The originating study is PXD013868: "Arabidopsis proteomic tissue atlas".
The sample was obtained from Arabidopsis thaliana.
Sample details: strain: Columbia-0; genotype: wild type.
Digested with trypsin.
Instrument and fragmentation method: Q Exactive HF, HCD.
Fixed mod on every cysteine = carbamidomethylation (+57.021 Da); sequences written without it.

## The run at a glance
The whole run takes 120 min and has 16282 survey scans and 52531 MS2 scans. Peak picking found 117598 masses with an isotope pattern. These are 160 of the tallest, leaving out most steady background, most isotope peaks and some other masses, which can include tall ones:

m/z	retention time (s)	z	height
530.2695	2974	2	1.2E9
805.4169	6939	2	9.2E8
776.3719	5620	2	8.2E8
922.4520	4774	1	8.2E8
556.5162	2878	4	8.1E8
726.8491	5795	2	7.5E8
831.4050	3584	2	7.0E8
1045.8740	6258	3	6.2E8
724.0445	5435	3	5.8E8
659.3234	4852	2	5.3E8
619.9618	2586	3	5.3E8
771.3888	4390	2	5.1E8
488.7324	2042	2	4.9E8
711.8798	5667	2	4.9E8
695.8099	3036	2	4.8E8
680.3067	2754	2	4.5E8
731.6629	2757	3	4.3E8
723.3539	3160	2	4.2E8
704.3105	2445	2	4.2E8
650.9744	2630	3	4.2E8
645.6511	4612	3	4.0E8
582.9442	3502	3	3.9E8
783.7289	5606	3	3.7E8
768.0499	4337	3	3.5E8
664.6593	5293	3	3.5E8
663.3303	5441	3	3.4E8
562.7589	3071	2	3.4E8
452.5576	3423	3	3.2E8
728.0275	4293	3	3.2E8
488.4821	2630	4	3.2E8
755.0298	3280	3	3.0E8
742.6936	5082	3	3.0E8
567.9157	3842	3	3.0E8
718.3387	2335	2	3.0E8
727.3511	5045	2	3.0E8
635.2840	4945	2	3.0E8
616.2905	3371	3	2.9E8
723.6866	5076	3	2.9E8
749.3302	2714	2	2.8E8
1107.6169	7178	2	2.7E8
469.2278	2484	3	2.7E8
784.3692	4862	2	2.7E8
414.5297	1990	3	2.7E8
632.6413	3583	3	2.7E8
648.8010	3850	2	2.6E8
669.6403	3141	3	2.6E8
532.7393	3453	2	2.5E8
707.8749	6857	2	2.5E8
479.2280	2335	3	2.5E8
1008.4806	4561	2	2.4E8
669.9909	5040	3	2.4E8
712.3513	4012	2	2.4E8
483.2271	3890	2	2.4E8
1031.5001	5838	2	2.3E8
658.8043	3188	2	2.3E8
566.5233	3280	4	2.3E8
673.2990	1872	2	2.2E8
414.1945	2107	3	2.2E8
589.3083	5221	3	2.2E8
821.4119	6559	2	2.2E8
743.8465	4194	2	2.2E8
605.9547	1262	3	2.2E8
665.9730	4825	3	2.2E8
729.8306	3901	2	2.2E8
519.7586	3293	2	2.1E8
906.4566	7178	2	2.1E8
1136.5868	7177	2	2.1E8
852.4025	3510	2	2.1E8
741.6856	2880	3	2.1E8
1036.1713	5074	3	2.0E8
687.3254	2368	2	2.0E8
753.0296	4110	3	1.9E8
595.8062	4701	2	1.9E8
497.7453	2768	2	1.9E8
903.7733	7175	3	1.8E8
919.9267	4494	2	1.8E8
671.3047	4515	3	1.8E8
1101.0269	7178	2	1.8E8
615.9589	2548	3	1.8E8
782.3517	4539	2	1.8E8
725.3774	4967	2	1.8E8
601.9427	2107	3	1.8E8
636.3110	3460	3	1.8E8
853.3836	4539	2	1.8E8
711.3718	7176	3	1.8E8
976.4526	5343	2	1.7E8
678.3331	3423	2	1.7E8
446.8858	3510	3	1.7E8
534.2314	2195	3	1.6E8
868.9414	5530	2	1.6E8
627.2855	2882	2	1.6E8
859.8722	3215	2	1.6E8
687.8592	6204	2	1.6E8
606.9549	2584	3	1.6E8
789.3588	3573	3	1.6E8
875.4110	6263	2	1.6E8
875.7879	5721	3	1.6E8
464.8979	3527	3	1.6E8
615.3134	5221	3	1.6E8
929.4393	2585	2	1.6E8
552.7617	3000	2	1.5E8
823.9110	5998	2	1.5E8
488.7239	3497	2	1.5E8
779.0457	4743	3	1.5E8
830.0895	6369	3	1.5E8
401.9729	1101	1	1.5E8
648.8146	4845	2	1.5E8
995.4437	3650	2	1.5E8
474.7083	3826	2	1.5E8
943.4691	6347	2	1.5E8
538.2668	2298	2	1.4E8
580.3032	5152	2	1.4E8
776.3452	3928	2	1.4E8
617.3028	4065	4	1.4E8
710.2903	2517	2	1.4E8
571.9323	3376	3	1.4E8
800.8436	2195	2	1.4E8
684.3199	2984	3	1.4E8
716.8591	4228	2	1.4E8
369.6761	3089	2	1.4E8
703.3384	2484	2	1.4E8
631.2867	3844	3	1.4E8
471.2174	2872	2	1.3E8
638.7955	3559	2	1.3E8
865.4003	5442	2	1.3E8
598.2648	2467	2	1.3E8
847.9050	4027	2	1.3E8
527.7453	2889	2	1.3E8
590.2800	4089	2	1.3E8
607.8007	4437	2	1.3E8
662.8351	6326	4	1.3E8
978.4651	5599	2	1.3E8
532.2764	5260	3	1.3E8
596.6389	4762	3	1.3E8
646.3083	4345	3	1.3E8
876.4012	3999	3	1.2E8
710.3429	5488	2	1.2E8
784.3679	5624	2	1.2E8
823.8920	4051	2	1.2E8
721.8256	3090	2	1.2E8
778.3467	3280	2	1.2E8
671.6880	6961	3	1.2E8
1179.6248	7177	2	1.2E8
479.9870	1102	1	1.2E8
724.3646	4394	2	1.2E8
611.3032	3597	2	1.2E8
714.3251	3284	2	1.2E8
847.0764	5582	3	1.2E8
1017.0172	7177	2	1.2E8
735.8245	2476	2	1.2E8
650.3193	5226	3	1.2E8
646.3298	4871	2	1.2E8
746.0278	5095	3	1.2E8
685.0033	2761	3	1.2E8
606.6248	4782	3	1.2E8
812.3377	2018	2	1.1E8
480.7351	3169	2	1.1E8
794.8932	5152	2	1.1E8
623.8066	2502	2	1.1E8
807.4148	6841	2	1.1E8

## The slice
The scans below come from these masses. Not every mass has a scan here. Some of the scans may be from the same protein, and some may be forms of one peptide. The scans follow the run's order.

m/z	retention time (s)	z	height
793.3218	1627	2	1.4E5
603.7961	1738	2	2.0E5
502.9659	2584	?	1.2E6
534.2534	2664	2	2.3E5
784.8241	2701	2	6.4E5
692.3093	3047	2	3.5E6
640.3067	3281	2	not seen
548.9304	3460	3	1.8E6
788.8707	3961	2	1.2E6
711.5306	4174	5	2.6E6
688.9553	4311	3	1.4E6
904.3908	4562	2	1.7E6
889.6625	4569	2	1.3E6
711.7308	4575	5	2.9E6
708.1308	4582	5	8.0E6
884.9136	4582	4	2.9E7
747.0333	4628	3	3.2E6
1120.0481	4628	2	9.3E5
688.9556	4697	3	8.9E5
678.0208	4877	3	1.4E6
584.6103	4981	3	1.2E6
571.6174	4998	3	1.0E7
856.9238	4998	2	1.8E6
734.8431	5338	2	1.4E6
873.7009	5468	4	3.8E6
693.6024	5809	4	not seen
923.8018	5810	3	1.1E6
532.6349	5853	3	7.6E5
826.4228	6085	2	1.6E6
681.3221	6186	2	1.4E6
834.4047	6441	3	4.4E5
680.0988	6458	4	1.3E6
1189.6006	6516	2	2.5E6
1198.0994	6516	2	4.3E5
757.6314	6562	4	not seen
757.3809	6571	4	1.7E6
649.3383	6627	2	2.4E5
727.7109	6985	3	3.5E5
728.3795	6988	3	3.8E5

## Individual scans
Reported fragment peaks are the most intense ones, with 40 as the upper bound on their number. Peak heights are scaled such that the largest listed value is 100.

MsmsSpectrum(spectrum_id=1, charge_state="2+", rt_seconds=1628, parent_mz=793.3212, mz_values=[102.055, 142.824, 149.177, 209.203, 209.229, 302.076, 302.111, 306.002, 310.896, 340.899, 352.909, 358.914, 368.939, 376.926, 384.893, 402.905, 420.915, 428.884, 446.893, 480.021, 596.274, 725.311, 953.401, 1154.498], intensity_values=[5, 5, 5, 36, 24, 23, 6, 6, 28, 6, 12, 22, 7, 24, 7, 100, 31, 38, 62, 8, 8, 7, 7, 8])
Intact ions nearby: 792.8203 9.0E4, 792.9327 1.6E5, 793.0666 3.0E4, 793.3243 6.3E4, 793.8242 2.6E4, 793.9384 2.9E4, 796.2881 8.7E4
Fragment assignments:
  596.274 y5
  725.311 y6
  1154.498 y10
  102.055 immonium E
Peptide: GDEESNDLESM(ox)SQK at M+1
ID confidence: 60%

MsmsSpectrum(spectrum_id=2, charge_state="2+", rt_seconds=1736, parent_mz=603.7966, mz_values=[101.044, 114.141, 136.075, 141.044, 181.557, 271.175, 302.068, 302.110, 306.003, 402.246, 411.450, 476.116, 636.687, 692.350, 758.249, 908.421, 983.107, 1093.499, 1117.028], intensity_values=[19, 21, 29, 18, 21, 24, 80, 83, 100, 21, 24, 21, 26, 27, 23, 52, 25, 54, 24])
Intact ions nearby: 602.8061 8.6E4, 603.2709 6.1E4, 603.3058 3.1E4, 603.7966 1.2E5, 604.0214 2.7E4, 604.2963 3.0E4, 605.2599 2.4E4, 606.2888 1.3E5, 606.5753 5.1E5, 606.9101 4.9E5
Fragment assignments:
  692.350 y6
  908.421 y8
  1093.499 y11
Peptide: IGGASETEVSEK
ID confidence: 90%

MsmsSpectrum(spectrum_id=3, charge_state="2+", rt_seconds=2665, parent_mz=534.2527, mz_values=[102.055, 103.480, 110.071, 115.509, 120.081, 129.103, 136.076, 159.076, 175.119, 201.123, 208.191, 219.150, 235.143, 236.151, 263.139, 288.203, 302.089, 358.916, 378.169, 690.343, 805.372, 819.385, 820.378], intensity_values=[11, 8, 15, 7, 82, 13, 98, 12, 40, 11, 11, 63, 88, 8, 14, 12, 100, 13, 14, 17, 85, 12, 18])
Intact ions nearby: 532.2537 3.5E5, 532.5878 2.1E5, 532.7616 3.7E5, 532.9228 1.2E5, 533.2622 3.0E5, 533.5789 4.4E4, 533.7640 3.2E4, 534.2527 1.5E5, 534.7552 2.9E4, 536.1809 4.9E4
Fragment assignments:
  175.119 y1
  690.343 y6
  819.385 y7
  378.169 b3
  102.055 immonium E
  120.081 immonium F
Peptide: TFEACNAVR
ID confidence: 55%

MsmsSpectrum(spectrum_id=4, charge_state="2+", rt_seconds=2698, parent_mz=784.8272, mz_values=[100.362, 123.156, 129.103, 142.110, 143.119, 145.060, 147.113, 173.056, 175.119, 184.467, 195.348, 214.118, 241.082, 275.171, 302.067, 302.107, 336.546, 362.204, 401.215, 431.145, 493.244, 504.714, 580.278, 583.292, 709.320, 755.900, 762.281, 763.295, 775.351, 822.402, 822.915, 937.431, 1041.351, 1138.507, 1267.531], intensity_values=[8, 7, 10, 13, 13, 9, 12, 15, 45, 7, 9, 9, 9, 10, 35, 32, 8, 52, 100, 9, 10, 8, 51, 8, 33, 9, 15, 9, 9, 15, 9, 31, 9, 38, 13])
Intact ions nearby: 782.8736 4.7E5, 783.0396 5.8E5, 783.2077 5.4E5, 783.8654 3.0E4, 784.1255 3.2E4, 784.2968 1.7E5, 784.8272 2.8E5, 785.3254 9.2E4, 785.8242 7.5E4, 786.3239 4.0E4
Fragment assignments:
  147.113 y1
  275.171 y2
  362.204 y3
  493.244 y4
  580.278 y5
  709.320 y6
  822.402 y7
  937.431 y8
  1138.507 y10
  173.056 b2
  431.145 b4
  129.103 y1-H2O
  145.060 a2
Peptide: GDEESNDLESMSQK
ID confidence: 90%

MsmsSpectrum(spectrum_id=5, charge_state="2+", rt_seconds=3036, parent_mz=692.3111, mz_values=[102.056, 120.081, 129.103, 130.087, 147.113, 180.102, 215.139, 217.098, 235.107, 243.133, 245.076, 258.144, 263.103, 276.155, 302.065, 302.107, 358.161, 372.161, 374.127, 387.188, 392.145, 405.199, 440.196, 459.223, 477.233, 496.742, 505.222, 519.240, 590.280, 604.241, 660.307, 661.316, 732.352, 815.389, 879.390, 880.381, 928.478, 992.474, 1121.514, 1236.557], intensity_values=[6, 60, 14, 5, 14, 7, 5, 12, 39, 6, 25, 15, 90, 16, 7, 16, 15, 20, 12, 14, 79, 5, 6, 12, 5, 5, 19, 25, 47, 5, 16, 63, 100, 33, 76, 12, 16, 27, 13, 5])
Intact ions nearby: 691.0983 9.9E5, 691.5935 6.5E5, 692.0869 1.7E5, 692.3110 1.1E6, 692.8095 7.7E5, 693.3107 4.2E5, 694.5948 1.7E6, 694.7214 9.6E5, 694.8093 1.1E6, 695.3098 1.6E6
Fragment assignments:
  147.113 y1
  276.155 y2
  405.199 y3
  519.240 y4
  590.280 y5
  661.316 y6
  732.352 y7
  879.390 y8
  440.196 y8++
  992.474 y9
  496.742 y9++
  1121.514 y10
  1236.557 y11
  263.103 b2
  392.145 b3
  505.222 b4
  129.103 y1-H2O
  130.087 y1-NH3
  258.144 y2-H2O
  387.188 y3-H2O
  358.161 y7-NH3++
  815.389 y8-CH4SO
  928.478 y9-CH4SO
  235.107 a2
  477.233 a4
  660.307 precursor-CH4SO++
  215.139 internal EL-CO
  243.133 internal EL
  245.076 internal DE
  102.056 immonium E
  120.081 immonium F
Peptide: FDELM(ox)AAANEEK
ID confidence: 99%

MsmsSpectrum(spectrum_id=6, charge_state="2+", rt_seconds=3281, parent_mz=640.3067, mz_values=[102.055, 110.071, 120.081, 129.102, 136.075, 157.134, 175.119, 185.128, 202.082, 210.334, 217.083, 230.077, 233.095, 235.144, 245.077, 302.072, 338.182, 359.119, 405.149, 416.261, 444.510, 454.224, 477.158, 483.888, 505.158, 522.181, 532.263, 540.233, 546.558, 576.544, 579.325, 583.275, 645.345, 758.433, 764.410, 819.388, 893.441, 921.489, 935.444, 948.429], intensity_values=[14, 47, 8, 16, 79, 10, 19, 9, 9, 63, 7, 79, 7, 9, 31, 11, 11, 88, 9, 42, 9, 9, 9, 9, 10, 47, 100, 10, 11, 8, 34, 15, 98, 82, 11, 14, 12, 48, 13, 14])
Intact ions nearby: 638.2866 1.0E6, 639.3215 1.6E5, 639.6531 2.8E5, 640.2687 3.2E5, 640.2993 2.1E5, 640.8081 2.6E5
Fragment assignments:
  175.119 y1
  338.182 y2
  532.263 y4
  645.345 y5
  758.433 y6
  921.489 y7
  230.077 b2
  359.119 b3
  522.181 b4
  505.158 b4-NH3
  202.082 a2
  102.055 immonium E
  110.071 immonium H
  136.075 immonium Y
Peptide: DNEYIIGHYR
ID confidence: 99%

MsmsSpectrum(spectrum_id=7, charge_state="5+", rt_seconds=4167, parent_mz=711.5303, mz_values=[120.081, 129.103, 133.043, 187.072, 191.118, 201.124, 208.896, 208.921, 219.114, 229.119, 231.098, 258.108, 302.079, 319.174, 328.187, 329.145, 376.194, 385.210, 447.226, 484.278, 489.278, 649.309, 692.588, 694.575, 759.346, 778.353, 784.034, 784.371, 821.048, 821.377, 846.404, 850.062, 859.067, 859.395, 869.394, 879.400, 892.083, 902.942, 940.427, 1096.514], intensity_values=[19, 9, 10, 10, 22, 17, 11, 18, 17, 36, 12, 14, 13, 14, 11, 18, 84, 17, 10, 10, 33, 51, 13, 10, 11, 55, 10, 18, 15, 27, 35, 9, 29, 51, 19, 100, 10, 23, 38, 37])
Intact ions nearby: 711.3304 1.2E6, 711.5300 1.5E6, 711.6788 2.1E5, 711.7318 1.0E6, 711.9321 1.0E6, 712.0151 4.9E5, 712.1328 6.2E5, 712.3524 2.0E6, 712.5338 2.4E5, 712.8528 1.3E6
Fragment assignments:
  319.174 y3
  376.194 y4
  489.278 y5
  649.309 y6
  778.353 y7
  879.400 y8
  219.114 b2
  447.226 b4
  759.346 b21+++
  821.048 b23+++
  859.067 b24+++
  892.083 b25+++
  191.118 a2
  187.072 internal EG
  201.124 internal VT
  229.119 internal LD
  231.098 internal TE
  258.108 internal EQ
  328.187 internal LDV
  120.081 immonium F
  133.043 immonium C(cam)
  821.377 b23+++ iso1
  859.395 b24+++ iso1
Peptide: AFLDVHEQEGSHAGGIHLEM(ox)TGQNVTECIGGSR at M+1
ID confidence: 80%

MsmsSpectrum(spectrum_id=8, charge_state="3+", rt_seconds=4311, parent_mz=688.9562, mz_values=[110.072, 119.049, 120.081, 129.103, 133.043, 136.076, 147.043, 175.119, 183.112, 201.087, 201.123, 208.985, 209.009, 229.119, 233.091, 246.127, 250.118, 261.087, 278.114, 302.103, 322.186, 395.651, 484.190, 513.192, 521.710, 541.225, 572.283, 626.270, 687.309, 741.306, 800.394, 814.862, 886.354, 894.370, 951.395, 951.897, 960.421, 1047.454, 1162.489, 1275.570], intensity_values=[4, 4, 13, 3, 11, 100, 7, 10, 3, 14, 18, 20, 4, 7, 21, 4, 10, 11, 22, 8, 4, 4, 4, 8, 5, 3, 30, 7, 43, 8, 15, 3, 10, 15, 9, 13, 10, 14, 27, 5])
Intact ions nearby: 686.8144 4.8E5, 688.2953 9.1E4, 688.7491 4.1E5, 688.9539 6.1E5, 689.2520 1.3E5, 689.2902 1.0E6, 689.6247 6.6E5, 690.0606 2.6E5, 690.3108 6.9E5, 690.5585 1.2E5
Fragment assignments:
  175.119 y1
  322.186 y2
  572.283 y4
  687.309 y5
  800.394 y6
  960.421 y7
  1047.454 y8
  1162.489 y9
  1275.570 y10
  894.370 y14++
  951.395 y15++
  278.114 b2
  395.651 b6++
  261.087 b2-NH3
  886.354 b7-NH3
  250.118 a2
  201.123 internal IN(deam)-CO
  229.119 internal IN(deam)
  110.072 immonium H
  120.081 immonium F
  133.043 immonium C(cam)
  136.076 immonium Y
  951.897 y15++ iso1
Peptide: YNCTNHIN(deam)SCIDSYFR
ID confidence: 99%

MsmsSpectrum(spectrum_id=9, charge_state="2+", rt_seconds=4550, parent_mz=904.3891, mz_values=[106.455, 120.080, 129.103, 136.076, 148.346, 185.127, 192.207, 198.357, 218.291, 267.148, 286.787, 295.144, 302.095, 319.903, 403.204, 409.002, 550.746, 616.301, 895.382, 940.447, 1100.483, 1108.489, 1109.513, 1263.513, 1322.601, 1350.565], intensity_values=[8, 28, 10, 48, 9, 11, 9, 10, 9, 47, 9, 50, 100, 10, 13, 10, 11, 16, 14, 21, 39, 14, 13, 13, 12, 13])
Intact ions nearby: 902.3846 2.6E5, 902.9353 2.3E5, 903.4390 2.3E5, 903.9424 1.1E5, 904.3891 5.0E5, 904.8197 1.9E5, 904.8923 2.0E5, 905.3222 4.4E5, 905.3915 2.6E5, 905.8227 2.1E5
Fragment assignments:
  403.204 y3
  940.447 y8
  1100.483 y9
  550.746 y9++
  1350.565 y11
  295.144 b2
  267.148 a2
  895.382 precursor-H2O++
  120.080 immonium F
  136.076 immonium Y
Peptide: FFYSYCSSSYLNNR
ID confidence: 90%

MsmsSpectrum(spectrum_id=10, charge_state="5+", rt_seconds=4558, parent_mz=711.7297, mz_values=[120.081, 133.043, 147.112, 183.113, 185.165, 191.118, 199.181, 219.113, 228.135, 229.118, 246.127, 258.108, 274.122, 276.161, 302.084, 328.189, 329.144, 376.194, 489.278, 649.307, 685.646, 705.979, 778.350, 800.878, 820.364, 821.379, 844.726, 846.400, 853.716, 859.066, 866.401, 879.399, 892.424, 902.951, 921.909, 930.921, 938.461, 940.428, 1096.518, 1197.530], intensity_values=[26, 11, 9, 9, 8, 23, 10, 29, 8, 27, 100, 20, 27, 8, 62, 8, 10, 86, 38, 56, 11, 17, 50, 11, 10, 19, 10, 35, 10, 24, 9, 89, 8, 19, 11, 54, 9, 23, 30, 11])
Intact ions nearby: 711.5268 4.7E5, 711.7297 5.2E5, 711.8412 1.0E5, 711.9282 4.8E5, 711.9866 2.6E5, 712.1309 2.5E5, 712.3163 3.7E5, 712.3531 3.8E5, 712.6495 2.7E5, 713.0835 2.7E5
Fragment assignments:
  376.194 y4
  489.278 y5
  649.307 y6
  778.350 y7
  879.399 y8
  219.113 b2
  859.066 b24+++
  191.118 a2
  228.135 internal GGI
  229.118 internal LD
  246.127 internal CI-CO
  258.108 internal EQ
  274.122 internal CI
  328.189 internal LDV
  120.081 immonium F
  133.043 immonium C(cam)
Peptide: AFLDVHEQEGSHAGGIHLEM(ox)TGQNVTECIGGSR at M+2
ID confidence: 40%
Not ruled out: AFLDVHEQEGSHAGGIHLEM(ox)TGQN(deam)VTECIGGSR at M+1 10%
Deamidation and a 13C precursor both add about 1 Da.

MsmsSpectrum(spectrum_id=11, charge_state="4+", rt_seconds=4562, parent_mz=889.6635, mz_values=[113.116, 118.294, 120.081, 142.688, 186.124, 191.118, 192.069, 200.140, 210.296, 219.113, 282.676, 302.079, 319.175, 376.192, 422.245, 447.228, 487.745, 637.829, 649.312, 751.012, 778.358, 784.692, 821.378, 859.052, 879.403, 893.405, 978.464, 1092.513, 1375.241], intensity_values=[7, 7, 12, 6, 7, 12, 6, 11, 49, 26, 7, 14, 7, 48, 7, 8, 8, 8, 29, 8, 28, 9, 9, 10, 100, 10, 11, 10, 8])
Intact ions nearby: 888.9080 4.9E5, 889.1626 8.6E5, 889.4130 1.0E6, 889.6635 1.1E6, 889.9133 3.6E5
Fragment assignments:
  319.175 y3
  376.192 y4
  649.312 y6
  778.358 y7
  879.403 y8
  978.464 y9
  1092.513 y10
  219.113 b2
  447.228 b4
  893.405 b17++
  859.052 b24+++
  191.118 a2
  120.081 immonium F
Peptide: AFLDVHEQEGSHAGGIHLEM(ox)TGQNVTECIGGSR at M+3
ID confidence: 85%

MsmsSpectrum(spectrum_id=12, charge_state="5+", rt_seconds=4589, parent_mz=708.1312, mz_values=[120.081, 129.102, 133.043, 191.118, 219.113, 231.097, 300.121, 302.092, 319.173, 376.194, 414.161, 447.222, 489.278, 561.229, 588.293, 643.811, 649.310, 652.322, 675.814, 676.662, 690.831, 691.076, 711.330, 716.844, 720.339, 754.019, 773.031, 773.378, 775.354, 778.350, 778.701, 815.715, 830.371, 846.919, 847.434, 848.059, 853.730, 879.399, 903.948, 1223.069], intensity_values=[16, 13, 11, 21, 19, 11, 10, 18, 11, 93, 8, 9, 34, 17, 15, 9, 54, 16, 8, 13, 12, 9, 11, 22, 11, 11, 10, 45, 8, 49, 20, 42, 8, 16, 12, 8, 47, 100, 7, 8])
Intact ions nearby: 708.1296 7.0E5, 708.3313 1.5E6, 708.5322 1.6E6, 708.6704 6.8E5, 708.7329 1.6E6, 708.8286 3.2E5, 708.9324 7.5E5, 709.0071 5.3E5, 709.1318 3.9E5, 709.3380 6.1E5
Fragment assignments:
  319.173 y3
  376.194 y4
  489.278 y5
  649.310 y6
  778.350 y7
  879.399 y8
  219.113 b2
  447.222 b4
  675.814 b12++
  711.330 b13++
  676.662 b19+++
  720.339 b20+++
  754.019 b21+++
  773.031 b22+++
  1223.069 b23++
  815.715 b23+++
  853.730 b24+++
  191.118 a2
  231.097 internal TE
  120.081 immonium F
  133.043 immonium C(cam)
Peptide: AFLDVHEQEGSHAGGIHLEMTGQNVTECIGGSR
ID confidence: 99%

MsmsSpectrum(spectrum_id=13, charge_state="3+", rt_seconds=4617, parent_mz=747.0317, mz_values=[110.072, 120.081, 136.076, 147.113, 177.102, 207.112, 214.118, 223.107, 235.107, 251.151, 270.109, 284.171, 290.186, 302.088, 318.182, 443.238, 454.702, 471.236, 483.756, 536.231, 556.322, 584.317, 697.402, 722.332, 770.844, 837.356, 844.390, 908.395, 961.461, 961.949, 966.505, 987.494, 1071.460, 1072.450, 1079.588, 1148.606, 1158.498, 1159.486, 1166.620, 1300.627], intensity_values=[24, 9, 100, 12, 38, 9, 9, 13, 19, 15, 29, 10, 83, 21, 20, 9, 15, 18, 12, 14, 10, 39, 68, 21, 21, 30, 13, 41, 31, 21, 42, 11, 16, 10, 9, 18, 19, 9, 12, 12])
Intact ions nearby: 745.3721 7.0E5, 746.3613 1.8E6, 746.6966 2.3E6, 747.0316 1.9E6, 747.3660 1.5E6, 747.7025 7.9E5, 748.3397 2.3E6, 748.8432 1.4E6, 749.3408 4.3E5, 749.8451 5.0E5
Fragment assignments:
  147.113 y1
  284.171 y2
  722.332 y5
  837.356 y6
  908.395 y7
  454.702 y7++
  1071.460 y8
  536.231 y8++
  1158.498 y9
  770.844 y13++
  235.107 b2
  471.236 b4
  584.317 b5
  697.402 b6
  966.505 b9
  483.756 b9++
  1079.588 b10
  1166.620 b11
  844.390 y7-CH4SO
  1148.606 b11-H2O
  207.112 a2
  443.238 a4
  556.322 a5
  251.151 internal HL
  270.109 internal PGD
  110.072 immonium H
  136.076 immonium Y
Peptide: YAVHLLPGDLSYADYM(ox)QHK at M+2
ID confidence: 99%

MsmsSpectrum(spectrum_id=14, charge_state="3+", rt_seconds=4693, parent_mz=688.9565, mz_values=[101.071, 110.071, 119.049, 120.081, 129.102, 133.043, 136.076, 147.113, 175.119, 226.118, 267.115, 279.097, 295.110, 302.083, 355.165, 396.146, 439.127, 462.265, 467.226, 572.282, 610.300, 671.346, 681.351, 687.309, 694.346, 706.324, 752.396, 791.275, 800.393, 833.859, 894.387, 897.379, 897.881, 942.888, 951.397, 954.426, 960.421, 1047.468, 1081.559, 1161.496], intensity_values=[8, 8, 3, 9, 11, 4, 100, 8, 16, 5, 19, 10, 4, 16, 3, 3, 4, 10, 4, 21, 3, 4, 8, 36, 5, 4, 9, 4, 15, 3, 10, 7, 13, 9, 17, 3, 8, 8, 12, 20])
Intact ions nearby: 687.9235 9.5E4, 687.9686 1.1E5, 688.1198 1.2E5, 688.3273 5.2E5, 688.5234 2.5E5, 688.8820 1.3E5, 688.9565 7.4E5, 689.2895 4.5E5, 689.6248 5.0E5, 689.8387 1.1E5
The same precursor as scan 8, but 6 min later. A modification may sit on another residue here, which would move the fragments between the two sites. The peaks in common include that scan's y1, y4, y5, y6, y7 and y15++.
Fragment assignments:
  175.119 y1
  572.282 y4
  687.309 y5
  800.393 y6
  960.421 y7
  1161.496 y9
  706.324 y11++
  951.397 y15++
  279.097 b2
  439.127 b3
  791.275 b6
  396.146 b6++
  942.888 y15-NH3++
  110.071 immonium H
  120.081 immonium F
  133.043 immonium C(cam)
  136.076 immonium Y
Peptide: YN(deam)CTNHINSCIDSYFR
ID confidence: 98%

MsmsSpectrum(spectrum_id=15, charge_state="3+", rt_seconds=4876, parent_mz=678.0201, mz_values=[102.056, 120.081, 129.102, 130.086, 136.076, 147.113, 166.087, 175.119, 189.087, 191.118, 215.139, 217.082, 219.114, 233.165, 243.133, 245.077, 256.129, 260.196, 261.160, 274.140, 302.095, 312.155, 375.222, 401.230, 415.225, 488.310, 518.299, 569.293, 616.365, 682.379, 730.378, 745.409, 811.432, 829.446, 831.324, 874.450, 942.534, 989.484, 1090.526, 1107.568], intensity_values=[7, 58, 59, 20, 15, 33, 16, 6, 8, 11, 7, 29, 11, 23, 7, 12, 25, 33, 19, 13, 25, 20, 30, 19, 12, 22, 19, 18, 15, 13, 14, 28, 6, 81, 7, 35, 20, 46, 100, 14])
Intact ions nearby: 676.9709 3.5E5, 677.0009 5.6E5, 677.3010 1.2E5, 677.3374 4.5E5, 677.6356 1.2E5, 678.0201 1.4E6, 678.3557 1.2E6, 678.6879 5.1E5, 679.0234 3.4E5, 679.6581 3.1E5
Fragment assignments:
  147.113 y1
  260.196 y2
  375.222 y3
  488.310 y4
  616.365 y5
  745.409 y6
  874.450 y7
  989.484 y8
  1090.526 y9
  261.160 b2
  518.299 b4
  730.378 b6
  829.446 b7
  415.225 b7++
  942.534 b8
  129.102 y1-H2O
  130.086 y1-NH3
  811.432 b7-H2O
  233.165 a2
  189.087 internal TD-CO
  215.139 internal IT
  217.082 internal TD
  245.077 internal DE
  312.155 internal PDV
  102.056 immonium E
  120.081 immonium F
Peptide: LFKEPDVITDEEQLDIK
ID confidence: 99%

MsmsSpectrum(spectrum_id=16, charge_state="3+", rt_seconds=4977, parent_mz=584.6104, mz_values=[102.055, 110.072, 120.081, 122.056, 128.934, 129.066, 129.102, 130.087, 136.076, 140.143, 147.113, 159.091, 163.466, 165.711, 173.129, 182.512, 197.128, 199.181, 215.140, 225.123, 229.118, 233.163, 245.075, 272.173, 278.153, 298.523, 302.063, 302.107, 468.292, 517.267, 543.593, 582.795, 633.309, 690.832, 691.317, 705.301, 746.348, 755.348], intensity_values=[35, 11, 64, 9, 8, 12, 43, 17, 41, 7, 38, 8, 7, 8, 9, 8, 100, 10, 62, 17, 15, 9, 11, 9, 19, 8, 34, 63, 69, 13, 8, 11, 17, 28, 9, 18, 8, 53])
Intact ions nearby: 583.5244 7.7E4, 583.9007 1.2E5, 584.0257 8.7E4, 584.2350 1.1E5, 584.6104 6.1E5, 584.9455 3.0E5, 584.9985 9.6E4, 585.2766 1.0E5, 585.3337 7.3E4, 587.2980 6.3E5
Fragment assignments:
  147.113 y1
  278.153 y2
  517.267 y8++
  582.795 y9++
  633.309 y10++
  690.832 y11++
  755.348 y12++
  129.102 y1-H2O
  130.087 y1-NH3
  746.348 y12-H2O++
  225.123 b2-H2O
  102.055 a1
  215.140 a2
Peptide: EIEDTMEIVREEMK
ID confidence: 99%

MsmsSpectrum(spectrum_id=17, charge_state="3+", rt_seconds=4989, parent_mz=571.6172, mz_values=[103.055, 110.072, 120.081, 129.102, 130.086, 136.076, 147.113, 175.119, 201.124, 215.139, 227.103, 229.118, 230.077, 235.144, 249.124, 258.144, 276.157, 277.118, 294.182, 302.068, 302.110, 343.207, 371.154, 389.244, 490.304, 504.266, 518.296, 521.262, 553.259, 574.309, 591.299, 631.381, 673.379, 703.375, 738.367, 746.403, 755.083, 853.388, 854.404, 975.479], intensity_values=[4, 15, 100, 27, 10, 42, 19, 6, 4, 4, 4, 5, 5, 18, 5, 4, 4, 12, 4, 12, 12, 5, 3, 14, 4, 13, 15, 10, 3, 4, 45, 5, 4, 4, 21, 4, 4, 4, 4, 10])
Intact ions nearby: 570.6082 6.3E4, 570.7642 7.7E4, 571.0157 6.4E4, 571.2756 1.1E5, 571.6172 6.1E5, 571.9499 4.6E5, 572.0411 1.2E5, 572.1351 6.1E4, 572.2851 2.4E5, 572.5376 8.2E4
Fragment assignments:
  147.113 y1
  276.157 y2
  504.266 y4
  591.299 y5
  738.367 y6
  853.388 y7
  518.296 b4
  631.381 b5
  746.403 b6
  975.479 b8
  129.102 y1-H2O
  130.086 y1-NH3
  258.144 y2-H2O
  553.259 b9-NH3++
  490.304 a4
  201.124 internal ID-CO
  229.118 internal ID
  230.077 internal DN
  249.124 internal FE-CO
  277.118 internal FE
  120.081 immonium F
Peptide: KIFEIDNDFSDLEK
ID confidence: 99%

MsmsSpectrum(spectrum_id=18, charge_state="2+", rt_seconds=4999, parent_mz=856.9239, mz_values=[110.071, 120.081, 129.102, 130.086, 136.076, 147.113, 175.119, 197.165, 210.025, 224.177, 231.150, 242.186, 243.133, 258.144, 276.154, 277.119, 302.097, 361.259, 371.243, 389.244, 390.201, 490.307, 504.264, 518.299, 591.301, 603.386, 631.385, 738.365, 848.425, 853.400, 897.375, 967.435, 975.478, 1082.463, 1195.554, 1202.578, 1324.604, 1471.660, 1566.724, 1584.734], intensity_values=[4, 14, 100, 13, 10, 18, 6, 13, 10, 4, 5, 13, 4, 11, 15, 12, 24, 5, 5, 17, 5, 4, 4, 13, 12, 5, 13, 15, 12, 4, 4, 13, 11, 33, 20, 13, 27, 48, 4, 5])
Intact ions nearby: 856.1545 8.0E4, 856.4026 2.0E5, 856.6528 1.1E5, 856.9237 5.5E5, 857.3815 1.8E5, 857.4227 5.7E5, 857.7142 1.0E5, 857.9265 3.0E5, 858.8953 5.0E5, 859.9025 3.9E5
The same neutral mass as scan 17, in a different charge state and at about the same time. Recurring here: that scan's b5, b8, y1, y2, y4, y5, y6 and y7.
Fragment assignments:
  147.113 y1
  276.154 y2
  389.244 y3
  504.264 y4
  591.301 y5
  738.365 y6
  853.400 y7
  967.435 y8
  1082.463 y9
  1195.554 y10
  1471.660 y12
  1584.734 y13
  242.186 b2
  518.299 b4
  631.385 b5
  975.478 b8
  1324.604 b11
  1566.724 b13
  129.102 y1-H2O
  130.086 y1-NH3
  258.144 y2-H2O
  224.177 b2-H2O
  371.243 b3-H2O
  361.259 a3
  603.386 a5
  848.425 precursor-NH3++
  243.133 internal EI
  277.119 internal FE
  390.201 internal IFE
  120.081 immonium F
Peptide: KIFEIDNDFSDLEK
ID confidence: 99%

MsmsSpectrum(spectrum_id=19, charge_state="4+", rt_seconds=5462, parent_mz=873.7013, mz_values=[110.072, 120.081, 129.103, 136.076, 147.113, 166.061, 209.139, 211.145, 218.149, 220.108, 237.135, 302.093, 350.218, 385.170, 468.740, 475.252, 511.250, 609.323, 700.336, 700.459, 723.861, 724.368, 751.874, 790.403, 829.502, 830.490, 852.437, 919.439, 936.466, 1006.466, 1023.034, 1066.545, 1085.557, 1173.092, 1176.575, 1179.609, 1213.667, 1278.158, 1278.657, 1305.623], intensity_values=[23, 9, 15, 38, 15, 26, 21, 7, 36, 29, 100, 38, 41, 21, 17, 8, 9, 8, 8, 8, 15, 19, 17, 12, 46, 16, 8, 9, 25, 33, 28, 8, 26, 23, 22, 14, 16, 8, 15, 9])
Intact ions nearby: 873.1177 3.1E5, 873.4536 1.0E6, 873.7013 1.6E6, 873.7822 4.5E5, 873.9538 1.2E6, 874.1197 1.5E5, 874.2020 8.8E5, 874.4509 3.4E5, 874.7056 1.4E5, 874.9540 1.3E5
Fragment assignments:
  147.113 y1
  218.149 y2
  1066.545 y9
  1179.609 y10
  1023.034 y17++
  1173.092 y20++
  1278.158 y22++
  852.437 y22+++
  1085.557 y28+++
  237.135 b2
  350.218 b3
  936.466 b8
  468.740 b8++
  609.323 b11++
  723.861 b13++
  129.103 y1-H2O
  724.368 b6-H2O
  919.439 b8-NH3
  209.139 a2
  211.145 internal PI
  511.250 internal PIAND
  110.072 immonium H
  136.076 immonium Y
  1278.657 y22++ iso1
Peptide: VHLQYTGHPIANDPLYLNQHIDNLETYIAK at M+1
ID confidence: 90%

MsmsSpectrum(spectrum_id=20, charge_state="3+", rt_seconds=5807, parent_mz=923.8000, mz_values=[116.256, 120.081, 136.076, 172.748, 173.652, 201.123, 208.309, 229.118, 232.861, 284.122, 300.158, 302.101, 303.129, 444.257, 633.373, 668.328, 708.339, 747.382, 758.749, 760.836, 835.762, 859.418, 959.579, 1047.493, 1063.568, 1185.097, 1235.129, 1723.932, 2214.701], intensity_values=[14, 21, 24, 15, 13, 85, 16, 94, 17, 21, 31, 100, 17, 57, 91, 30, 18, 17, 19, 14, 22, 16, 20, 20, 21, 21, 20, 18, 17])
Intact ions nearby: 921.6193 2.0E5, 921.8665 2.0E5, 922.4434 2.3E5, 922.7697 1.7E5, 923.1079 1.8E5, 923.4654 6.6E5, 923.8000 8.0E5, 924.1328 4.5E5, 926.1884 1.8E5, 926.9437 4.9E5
Fragment assignments:
  633.373 y6
  959.579 y10
  1235.129 y23++
  229.118 b2
  300.158 b3
  201.123 a2
  120.081 immonium F
Peptide: DLATNESWLELHEAAEGGLVPGFGKK at M+1
ID confidence: 55%
Not ruled out: DLATN(deam)ESWLELHEAAEGGLVPGFGKK 5%
Deamidation and a 13C precursor both add about 1 Da.

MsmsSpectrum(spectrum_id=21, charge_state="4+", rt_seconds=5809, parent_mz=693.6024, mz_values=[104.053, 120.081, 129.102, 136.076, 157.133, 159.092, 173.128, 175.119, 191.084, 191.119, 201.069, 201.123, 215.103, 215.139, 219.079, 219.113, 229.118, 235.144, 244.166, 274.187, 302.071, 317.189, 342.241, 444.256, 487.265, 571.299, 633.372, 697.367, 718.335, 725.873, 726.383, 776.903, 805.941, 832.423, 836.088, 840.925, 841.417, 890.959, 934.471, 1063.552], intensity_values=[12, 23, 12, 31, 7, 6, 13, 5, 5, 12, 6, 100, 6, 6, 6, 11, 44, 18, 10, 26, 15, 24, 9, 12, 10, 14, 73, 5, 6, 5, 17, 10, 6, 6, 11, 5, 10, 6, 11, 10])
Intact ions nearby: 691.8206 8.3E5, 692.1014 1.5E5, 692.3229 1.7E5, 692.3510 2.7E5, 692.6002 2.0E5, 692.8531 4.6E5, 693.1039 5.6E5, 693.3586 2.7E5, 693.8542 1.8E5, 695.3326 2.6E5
Fragment assignments:
  633.372 y6
  317.189 y6++
  229.118 b2
  129.102 y1-H2O
  201.123 a2
  487.265 internal PGFGK
  120.081 immonium F
  159.092 immonium W
Peptide: DLATNESWLELHEAAEGGLVPGFGKK at M+3
ID confidence: 40%
Not ruled out: DLATN(deam)ESWLELHEAAEGGLVPGFGKK at M+2 20%
Deamidation and a 13C precursor both add about 1 Da.

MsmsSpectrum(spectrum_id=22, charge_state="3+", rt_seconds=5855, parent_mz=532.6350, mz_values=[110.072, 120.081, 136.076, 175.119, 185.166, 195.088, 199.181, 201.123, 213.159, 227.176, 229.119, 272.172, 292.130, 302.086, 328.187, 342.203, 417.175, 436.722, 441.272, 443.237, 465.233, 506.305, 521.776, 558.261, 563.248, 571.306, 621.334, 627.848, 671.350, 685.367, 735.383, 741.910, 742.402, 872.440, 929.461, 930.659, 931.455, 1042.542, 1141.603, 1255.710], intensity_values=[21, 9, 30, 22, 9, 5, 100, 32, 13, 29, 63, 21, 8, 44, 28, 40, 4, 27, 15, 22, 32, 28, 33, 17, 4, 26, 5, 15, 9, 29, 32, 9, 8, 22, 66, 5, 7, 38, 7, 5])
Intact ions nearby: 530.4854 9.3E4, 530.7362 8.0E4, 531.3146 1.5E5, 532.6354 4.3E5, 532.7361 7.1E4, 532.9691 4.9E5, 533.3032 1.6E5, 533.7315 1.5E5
Fragment assignments:
  175.119 y1
  506.305 y4
  621.334 y5
  735.383 y6
  872.440 y7
  436.722 y7++
  929.461 y8
  465.233 y8++
  1042.542 y9
  521.776 y9++
  1141.603 y10
  571.306 y10++
  627.848 y11++
  685.367 y12++
  741.910 y13++
  227.176 b2
  342.203 b3
  199.181 a2
  185.166 internal LV-CO
  195.088 internal GH
  201.123 internal LD-CO
  213.159 internal LV
  229.119 internal LD
  328.187 internal DLV
  441.272 internal LDLV
  110.072 immonium H
  120.081 immonium F
Peptide: ILDLVLGHNDALFR
ID confidence: 99%

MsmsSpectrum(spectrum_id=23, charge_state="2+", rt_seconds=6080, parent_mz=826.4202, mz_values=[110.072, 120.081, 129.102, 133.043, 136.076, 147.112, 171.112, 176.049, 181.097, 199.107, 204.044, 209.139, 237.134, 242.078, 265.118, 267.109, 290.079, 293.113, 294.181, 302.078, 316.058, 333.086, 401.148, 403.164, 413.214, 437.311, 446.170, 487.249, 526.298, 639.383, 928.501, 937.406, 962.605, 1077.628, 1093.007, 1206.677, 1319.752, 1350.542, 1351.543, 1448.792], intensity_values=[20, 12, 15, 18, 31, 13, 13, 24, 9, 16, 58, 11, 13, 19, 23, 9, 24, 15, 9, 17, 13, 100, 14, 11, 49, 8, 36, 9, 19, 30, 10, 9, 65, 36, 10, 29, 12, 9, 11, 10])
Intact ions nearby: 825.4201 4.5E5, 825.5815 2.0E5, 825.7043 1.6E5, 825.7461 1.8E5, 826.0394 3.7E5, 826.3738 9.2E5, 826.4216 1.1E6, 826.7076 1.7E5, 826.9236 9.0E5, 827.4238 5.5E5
Fragment assignments:
  147.112 y1
  413.214 y3
  526.298 y4
  639.383 y5
  962.605 y8
  1077.628 y9
  1206.677 y10
  1319.752 y11
  1448.792 y12
  204.044 b1
  333.086 b2
  446.170 b3
  129.102 y1-H2O
  176.049 a1
  267.109 internal HE
  437.311 internal PLIL
  110.072 immonium H
  133.043 immonium C(cam)
Peptide: (carb)-CELEDPLILIHEK
ID confidence: 90%

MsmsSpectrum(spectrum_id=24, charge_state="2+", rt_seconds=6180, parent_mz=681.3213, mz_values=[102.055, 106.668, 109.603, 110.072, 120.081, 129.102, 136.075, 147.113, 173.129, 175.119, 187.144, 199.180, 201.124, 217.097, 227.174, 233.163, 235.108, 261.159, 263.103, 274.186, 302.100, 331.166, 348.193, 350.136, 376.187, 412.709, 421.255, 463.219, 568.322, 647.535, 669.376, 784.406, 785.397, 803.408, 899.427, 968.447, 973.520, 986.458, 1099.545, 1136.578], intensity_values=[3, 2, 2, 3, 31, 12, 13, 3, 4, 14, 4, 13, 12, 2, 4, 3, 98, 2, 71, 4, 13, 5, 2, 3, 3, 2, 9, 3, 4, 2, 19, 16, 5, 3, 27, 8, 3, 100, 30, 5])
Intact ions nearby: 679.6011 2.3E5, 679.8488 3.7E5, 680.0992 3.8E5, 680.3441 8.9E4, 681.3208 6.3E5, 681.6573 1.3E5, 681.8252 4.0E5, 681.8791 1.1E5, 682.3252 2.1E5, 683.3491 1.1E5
Fragment assignments:
  175.119 y1
  274.186 y2
  421.255 y3
  568.322 y4
  669.376 y5
  784.406 y6
  899.427 y7
  986.458 y8
  1099.545 y9
  263.103 b2
  376.187 b3
  463.219 b4
  968.447 y8-H2O
  235.108 a2
  348.193 a3
  173.129 internal IS-CO
  201.124 internal IS
  233.163 internal FI-CO
  261.159 internal FI
  120.081 immonium F
Peptide: N(deam)FISDDTFFVR
ID confidence: 98%

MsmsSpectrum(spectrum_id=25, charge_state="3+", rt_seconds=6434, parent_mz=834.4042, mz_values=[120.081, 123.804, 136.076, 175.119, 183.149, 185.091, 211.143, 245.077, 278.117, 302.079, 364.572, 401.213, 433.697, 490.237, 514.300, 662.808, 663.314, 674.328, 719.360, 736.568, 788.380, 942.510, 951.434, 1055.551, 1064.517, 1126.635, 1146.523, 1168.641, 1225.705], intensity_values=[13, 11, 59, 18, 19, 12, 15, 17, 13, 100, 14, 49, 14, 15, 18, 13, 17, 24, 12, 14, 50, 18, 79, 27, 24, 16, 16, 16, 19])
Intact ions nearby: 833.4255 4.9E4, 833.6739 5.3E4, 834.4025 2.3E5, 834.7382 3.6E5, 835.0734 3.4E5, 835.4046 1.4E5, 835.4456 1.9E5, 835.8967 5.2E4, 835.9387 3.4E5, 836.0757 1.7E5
Fragment assignments:
  175.119 y1
  401.213 y3
  514.300 y4
  674.328 y5
  788.380 y6
  951.434 y7
  1064.517 y8
  211.143 b2
  490.237 b9++
  662.808 b12++
  183.149 a2
  185.091 internal PS
  136.076 immonium Y
  663.314 b12++ iso1
Peptide: LPSSPSSWHVMDLLYNCLPER
ID confidence: 99%

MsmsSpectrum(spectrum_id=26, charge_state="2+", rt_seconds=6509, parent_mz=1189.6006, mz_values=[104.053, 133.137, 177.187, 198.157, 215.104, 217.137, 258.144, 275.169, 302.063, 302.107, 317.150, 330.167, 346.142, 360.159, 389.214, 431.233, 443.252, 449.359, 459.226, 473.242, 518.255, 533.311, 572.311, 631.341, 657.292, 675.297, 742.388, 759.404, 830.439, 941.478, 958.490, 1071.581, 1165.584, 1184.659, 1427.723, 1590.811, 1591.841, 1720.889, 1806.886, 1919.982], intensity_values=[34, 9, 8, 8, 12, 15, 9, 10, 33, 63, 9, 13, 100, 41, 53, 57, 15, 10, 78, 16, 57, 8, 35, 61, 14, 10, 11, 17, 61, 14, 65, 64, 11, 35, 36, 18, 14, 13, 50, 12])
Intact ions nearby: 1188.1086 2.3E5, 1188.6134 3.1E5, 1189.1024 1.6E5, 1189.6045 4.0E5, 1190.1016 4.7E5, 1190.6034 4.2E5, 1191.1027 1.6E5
Fragment assignments:
  275.169 y2
  389.214 y3
  518.255 y4
  631.341 y5
  759.404 y6
  830.439 y7
  958.490 y8
  1071.581 y9
  1184.659 y10
  1427.723 y12
  1590.811 y13
  1806.886 y15
  1919.982 y16
  215.104 b2
  346.142 b3
  459.226 b4
  572.311 b5
  258.144 y2-NH3
  742.388 y6-NH3
  941.478 y8-NH3
  431.233 a4
  330.167 internal ISE
  360.159 internal DMI
  443.252 internal IISE
  473.242 internal DMII
  104.053 immonium M
Peptide: VDMIISEYNELLQAQLENQK
ID confidence: 99%

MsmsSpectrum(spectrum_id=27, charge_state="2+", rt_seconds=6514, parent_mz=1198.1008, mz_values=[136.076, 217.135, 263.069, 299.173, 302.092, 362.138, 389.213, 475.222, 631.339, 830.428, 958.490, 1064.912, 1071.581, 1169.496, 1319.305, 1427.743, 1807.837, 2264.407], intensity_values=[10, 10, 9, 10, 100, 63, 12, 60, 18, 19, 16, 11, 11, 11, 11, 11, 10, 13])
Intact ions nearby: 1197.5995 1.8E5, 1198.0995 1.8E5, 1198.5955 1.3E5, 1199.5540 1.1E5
Fragment assignments:
  389.213 y3
  631.339 y5
  830.428 y7
  958.490 y8
  1071.581 y9
  1427.743 y12
  362.138 b3
  475.222 b4
  263.069 internal DM(ox)
  136.076 immonium Y
Peptide: VDM(ox)IISEYNELLQAQLENQK at M+1
ID confidence: 90%

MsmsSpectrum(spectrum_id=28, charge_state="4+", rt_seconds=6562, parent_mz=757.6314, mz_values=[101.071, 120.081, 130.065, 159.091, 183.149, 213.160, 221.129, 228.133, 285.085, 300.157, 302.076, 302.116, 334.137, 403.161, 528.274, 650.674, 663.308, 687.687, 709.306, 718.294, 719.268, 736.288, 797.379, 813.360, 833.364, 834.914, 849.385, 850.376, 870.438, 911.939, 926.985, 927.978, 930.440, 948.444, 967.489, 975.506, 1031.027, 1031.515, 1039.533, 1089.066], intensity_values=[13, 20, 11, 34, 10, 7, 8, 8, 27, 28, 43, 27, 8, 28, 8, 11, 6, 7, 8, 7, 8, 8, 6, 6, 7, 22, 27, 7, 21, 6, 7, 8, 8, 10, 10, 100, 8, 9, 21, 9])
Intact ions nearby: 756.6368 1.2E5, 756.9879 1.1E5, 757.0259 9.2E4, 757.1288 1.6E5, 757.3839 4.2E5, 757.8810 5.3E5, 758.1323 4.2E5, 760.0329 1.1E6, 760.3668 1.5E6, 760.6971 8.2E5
Fragment assignments:
  834.914 y14++
  870.438 y15++
  926.985 y16++
  975.506 y17++
  650.674 y17+++
  1039.533 y18++
  1089.066 y19++
  302.116 b2
  403.161 b3
  736.288 b6
  849.385 b7
  948.444 b8
  1031.027 y18-NH3++
  718.294 b6-H2O
  930.440 b8-H2O
  213.160 internal LV
  228.133 internal VQ
  300.157 internal GEL
  334.137 internal FGE
  101.071 immonium Q
  120.081 immonium F
  159.091 immonium W
Peptide: WDTFGELVQPLASVRPWMVTQGNHEK at M+2
ID confidence: 90%

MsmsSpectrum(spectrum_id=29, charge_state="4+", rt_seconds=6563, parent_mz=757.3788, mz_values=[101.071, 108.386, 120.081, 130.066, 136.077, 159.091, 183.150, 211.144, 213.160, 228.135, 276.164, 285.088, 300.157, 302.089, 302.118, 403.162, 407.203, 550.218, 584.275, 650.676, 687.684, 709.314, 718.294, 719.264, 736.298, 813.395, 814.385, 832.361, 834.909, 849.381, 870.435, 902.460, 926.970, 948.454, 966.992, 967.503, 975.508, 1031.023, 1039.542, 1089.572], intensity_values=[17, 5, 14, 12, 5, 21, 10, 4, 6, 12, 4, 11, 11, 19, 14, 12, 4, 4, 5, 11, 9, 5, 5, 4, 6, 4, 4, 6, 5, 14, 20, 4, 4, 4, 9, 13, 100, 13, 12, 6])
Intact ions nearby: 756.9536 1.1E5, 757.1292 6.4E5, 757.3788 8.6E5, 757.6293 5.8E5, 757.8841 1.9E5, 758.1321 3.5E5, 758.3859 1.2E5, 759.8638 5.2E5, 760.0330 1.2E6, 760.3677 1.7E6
Fragment assignments:
  584.275 y5
  813.395 y7
  407.203 y7++
  834.909 y14++
  870.435 y15++
  926.970 y16++
  975.508 y17++
  650.676 y17+++
  1039.542 y18++
  302.118 b2
  403.162 b3
  736.298 b6
  849.381 b7
  948.454 b8
  130.066 y2-NH3++
  966.992 y17-NH3++
  1031.023 y18-NH3++
  718.294 b6-H2O
  183.150 internal PL-CO
  211.144 internal PL
  213.160 internal LV
  228.135 internal VQ
  300.157 internal GEL
  101.071 immonium Q
  120.081 immonium F
  159.091 immonium W
  967.503 y17-NH3++ iso1
Peptide: WDTFGELVQPLASVRPWMVTQGNHEK at M+1
ID confidence: 90%

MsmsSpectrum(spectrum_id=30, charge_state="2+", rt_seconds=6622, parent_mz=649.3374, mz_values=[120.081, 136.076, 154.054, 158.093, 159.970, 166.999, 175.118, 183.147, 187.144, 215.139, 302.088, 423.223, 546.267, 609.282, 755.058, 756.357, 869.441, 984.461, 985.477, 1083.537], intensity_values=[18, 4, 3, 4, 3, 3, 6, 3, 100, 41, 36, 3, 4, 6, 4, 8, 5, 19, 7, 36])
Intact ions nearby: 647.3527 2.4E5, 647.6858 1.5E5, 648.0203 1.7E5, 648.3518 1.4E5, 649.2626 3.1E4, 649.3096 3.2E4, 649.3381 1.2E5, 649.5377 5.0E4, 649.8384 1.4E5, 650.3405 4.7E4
Fragment assignments:
  423.223 y3
  609.282 y5
  756.357 y6
  869.441 y7
  984.461 y8
  1083.537 y9
  215.139 b2
  187.144 a2
  120.081 immonium F
Peptide: TIVDLFADEFK
ID confidence: 99%

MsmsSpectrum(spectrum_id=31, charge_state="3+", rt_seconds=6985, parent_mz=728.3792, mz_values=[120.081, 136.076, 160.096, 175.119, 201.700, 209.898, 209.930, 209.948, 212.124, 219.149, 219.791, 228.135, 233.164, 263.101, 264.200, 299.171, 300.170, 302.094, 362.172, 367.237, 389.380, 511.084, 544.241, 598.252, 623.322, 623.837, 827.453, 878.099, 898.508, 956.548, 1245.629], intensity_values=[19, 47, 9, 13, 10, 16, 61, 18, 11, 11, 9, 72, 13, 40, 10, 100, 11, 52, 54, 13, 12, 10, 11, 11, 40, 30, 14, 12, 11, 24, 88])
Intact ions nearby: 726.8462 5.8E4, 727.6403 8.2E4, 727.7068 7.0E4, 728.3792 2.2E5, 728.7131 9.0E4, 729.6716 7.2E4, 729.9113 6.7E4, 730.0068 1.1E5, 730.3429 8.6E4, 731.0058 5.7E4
Fragment assignments:
  175.119 y1
  827.453 y7
  1245.629 y11
  623.322 y11++
  228.135 b2
  299.171 b3
  263.101 internal DF
  362.172 internal DFV
  120.081 immonium F
  136.076 immonium Y
Peptide: LNALDFVYPSYATMLGHLR at M+2
ID confidence: 90%

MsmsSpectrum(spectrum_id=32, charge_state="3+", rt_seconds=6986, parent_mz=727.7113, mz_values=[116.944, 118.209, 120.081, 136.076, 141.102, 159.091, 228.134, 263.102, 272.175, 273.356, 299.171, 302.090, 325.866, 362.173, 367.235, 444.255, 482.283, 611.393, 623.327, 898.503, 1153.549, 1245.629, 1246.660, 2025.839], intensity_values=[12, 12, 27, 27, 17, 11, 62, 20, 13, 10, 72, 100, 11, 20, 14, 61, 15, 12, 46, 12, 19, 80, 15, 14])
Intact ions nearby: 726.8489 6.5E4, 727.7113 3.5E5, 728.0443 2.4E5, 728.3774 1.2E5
Fragment assignments:
  482.283 y4
  898.503 y8
  1245.629 y11
  623.327 y11++
  228.134 b2
  299.171 b3
  263.102 internal DF
  362.173 internal DFV
  120.081 immonium F
  136.076 immonium Y
Peptide: LNALDFVYPSYATMLGHLR
ID confidence: 90%

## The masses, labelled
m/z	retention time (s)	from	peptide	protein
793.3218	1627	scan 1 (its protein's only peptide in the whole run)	GDEESNDLESM(ox)SQK at M+1 (uncertain)	FH20, if the peptide is right (rests on one peptide)
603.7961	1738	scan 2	IGGASETEVSEK	At2g33210
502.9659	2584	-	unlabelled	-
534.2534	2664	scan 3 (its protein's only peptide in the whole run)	TFEACNAVR (uncertain)	F3H7.9, if the peptide is right (rests on one peptide)
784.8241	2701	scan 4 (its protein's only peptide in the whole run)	GDEESNDLESMSQK	FH20 (rests on one peptide)
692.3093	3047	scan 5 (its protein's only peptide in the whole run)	FDELM(ox)AAANEEK	At2g34160 (rests on one peptide)
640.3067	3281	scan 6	DNEYIIGHYR	HHP4 (or a close relative)
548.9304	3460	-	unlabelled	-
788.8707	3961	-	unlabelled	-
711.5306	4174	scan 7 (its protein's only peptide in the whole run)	AFLDVHEQEGSHAGGIHLEM(ox)TGQNVTECIGGSR at M+1 (uncertain)	DHS1, if the peptide is right (rests on one peptide)
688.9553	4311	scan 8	YNCTNHIN(deam)SCIDSYFR	accD
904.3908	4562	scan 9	FFYSYCSSSYLNNR	accD
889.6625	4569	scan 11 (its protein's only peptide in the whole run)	AFLDVHEQEGSHAGGIHLEM(ox)TGQNVTECIGGSR at M+3	DHS1 (rests on one peptide)
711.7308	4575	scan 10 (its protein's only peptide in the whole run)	AFLDVHEQEGSHAGGIHLEM(ox)TGQNVTECIGGSR at M+2 (only a guess)	DHS1, if the peptide is right (rests on one peptide)
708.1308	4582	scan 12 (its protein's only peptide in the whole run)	AFLDVHEQEGSHAGGIHLEMTGQNVTECIGGSR	DHS1 (rests on one peptide)
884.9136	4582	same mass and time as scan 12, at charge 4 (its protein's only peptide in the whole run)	AFLDVHEQEGSHAGGIHLEMTGQNVTECIGGSR	DHS1 (rests on one peptide)
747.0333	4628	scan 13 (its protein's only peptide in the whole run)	YAVHLLPGDLSYADYM(ox)QHK at M+2	PAP18 (rests on one peptide)
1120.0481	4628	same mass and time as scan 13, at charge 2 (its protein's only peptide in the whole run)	YAVHLLPGDLSYADYM(ox)QHK at M+2	PAP18 (rests on one peptide)
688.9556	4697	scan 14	YN(deam)CTNHINSCIDSYFR	accD
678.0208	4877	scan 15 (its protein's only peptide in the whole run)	LFKEPDVITDEEQLDIK	FEN1 (rests on one peptide)
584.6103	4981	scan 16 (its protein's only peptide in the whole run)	EIEDTMEIVREEMK	KIN13A (rests on one peptide)
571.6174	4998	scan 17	KIFEIDNDFSDLEK	accD
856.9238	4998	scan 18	KIFEIDNDFSDLEK	accD
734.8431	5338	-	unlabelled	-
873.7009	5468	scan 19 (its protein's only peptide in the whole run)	VHLQYTGHPIANDPLYLNQHIDNLETYIAK at M+1	At5g51140 (rests on one peptide)
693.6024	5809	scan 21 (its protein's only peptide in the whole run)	DLATNESWLELHEAAEGGLVPGFGKK at M+3 (only a guess)	At5g45160, if the peptide is right (rests on one peptide)
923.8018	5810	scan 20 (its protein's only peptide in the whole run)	DLATNESWLELHEAAEGGLVPGFGKK at M+1 (uncertain)	At5g45160, if the peptide is right (rests on one peptide)
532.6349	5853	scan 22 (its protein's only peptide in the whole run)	ILDLVLGHNDALFR	CBSDUF1 (rests on one peptide)
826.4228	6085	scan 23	(carb)-CELEDPLILIHEK	At2g33210
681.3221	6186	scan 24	N(deam)FISDDTFFVR	accD
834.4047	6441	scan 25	LPSSPSSWHVMDLLYNCLPER	HHP4 (or a close relative)
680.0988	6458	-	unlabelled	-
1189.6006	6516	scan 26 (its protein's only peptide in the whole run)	VDMIISEYNELLQAQLENQK	BRIZ2 (rests on one peptide)
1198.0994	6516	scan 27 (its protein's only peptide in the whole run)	VDM(ox)IISEYNELLQAQLENQK at M+1	BRIZ2 (rests on one peptide)
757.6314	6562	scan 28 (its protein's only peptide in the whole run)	WDTFGELVQPLASVRPWMVTQGNHEK at M+2	PAP18 (rests on one peptide)
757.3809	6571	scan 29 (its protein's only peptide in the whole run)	WDTFGELVQPLASVRPWMVTQGNHEK at M+1	PAP18 (rests on one peptide)
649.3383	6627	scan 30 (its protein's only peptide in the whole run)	TIVDLFADEFK	At5g51140 (rests on one peptide)
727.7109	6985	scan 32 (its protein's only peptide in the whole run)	LNALDFVYPSYATMLGHLR	At5g45160 (rests on one peptide)
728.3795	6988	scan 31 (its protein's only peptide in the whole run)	LNALDFVYPSYATMLGHLR at M+2	At5g45160 (rests on one peptide)

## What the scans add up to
- Scans 2 and 23: 2 peptides of Chaperonin CPN60-like 1, mitochondrial (At2g33210, Q8L7B5). These scans cover residues 244-256 and 412-423 of its 585 residues.
- Scans 6 and 25: 2 peptides of Heptahelical transmembrane protein 4 (HHP4, Q9SZG0). These scans cover residues 51-60 and 136-156 of its 385 residues. Each could also come from a close relative.
- Scans 8, 9, 14, 17, 18 and 24: 4 peptides of Acetyl-coenzyme A carboxylase carboxyl transferase subunit beta, chloroplastic (accD, P56765). These scans cover residues 77-87, 103-130 and 148-163 of its 488 residues.
- Scans 13, 28 and 29: 2 peptides of Purple acid phosphatase 18 (PAP18, Q9LJU7). These scans cover residues 167-211 of its 437 residues.
- Scans 19 and 30: 2 peptides of RNA pseudouridine synthase 7 (At5g51140, Q9LU60). These scans cover residues 75-85 and 296-325 of its 395 residues.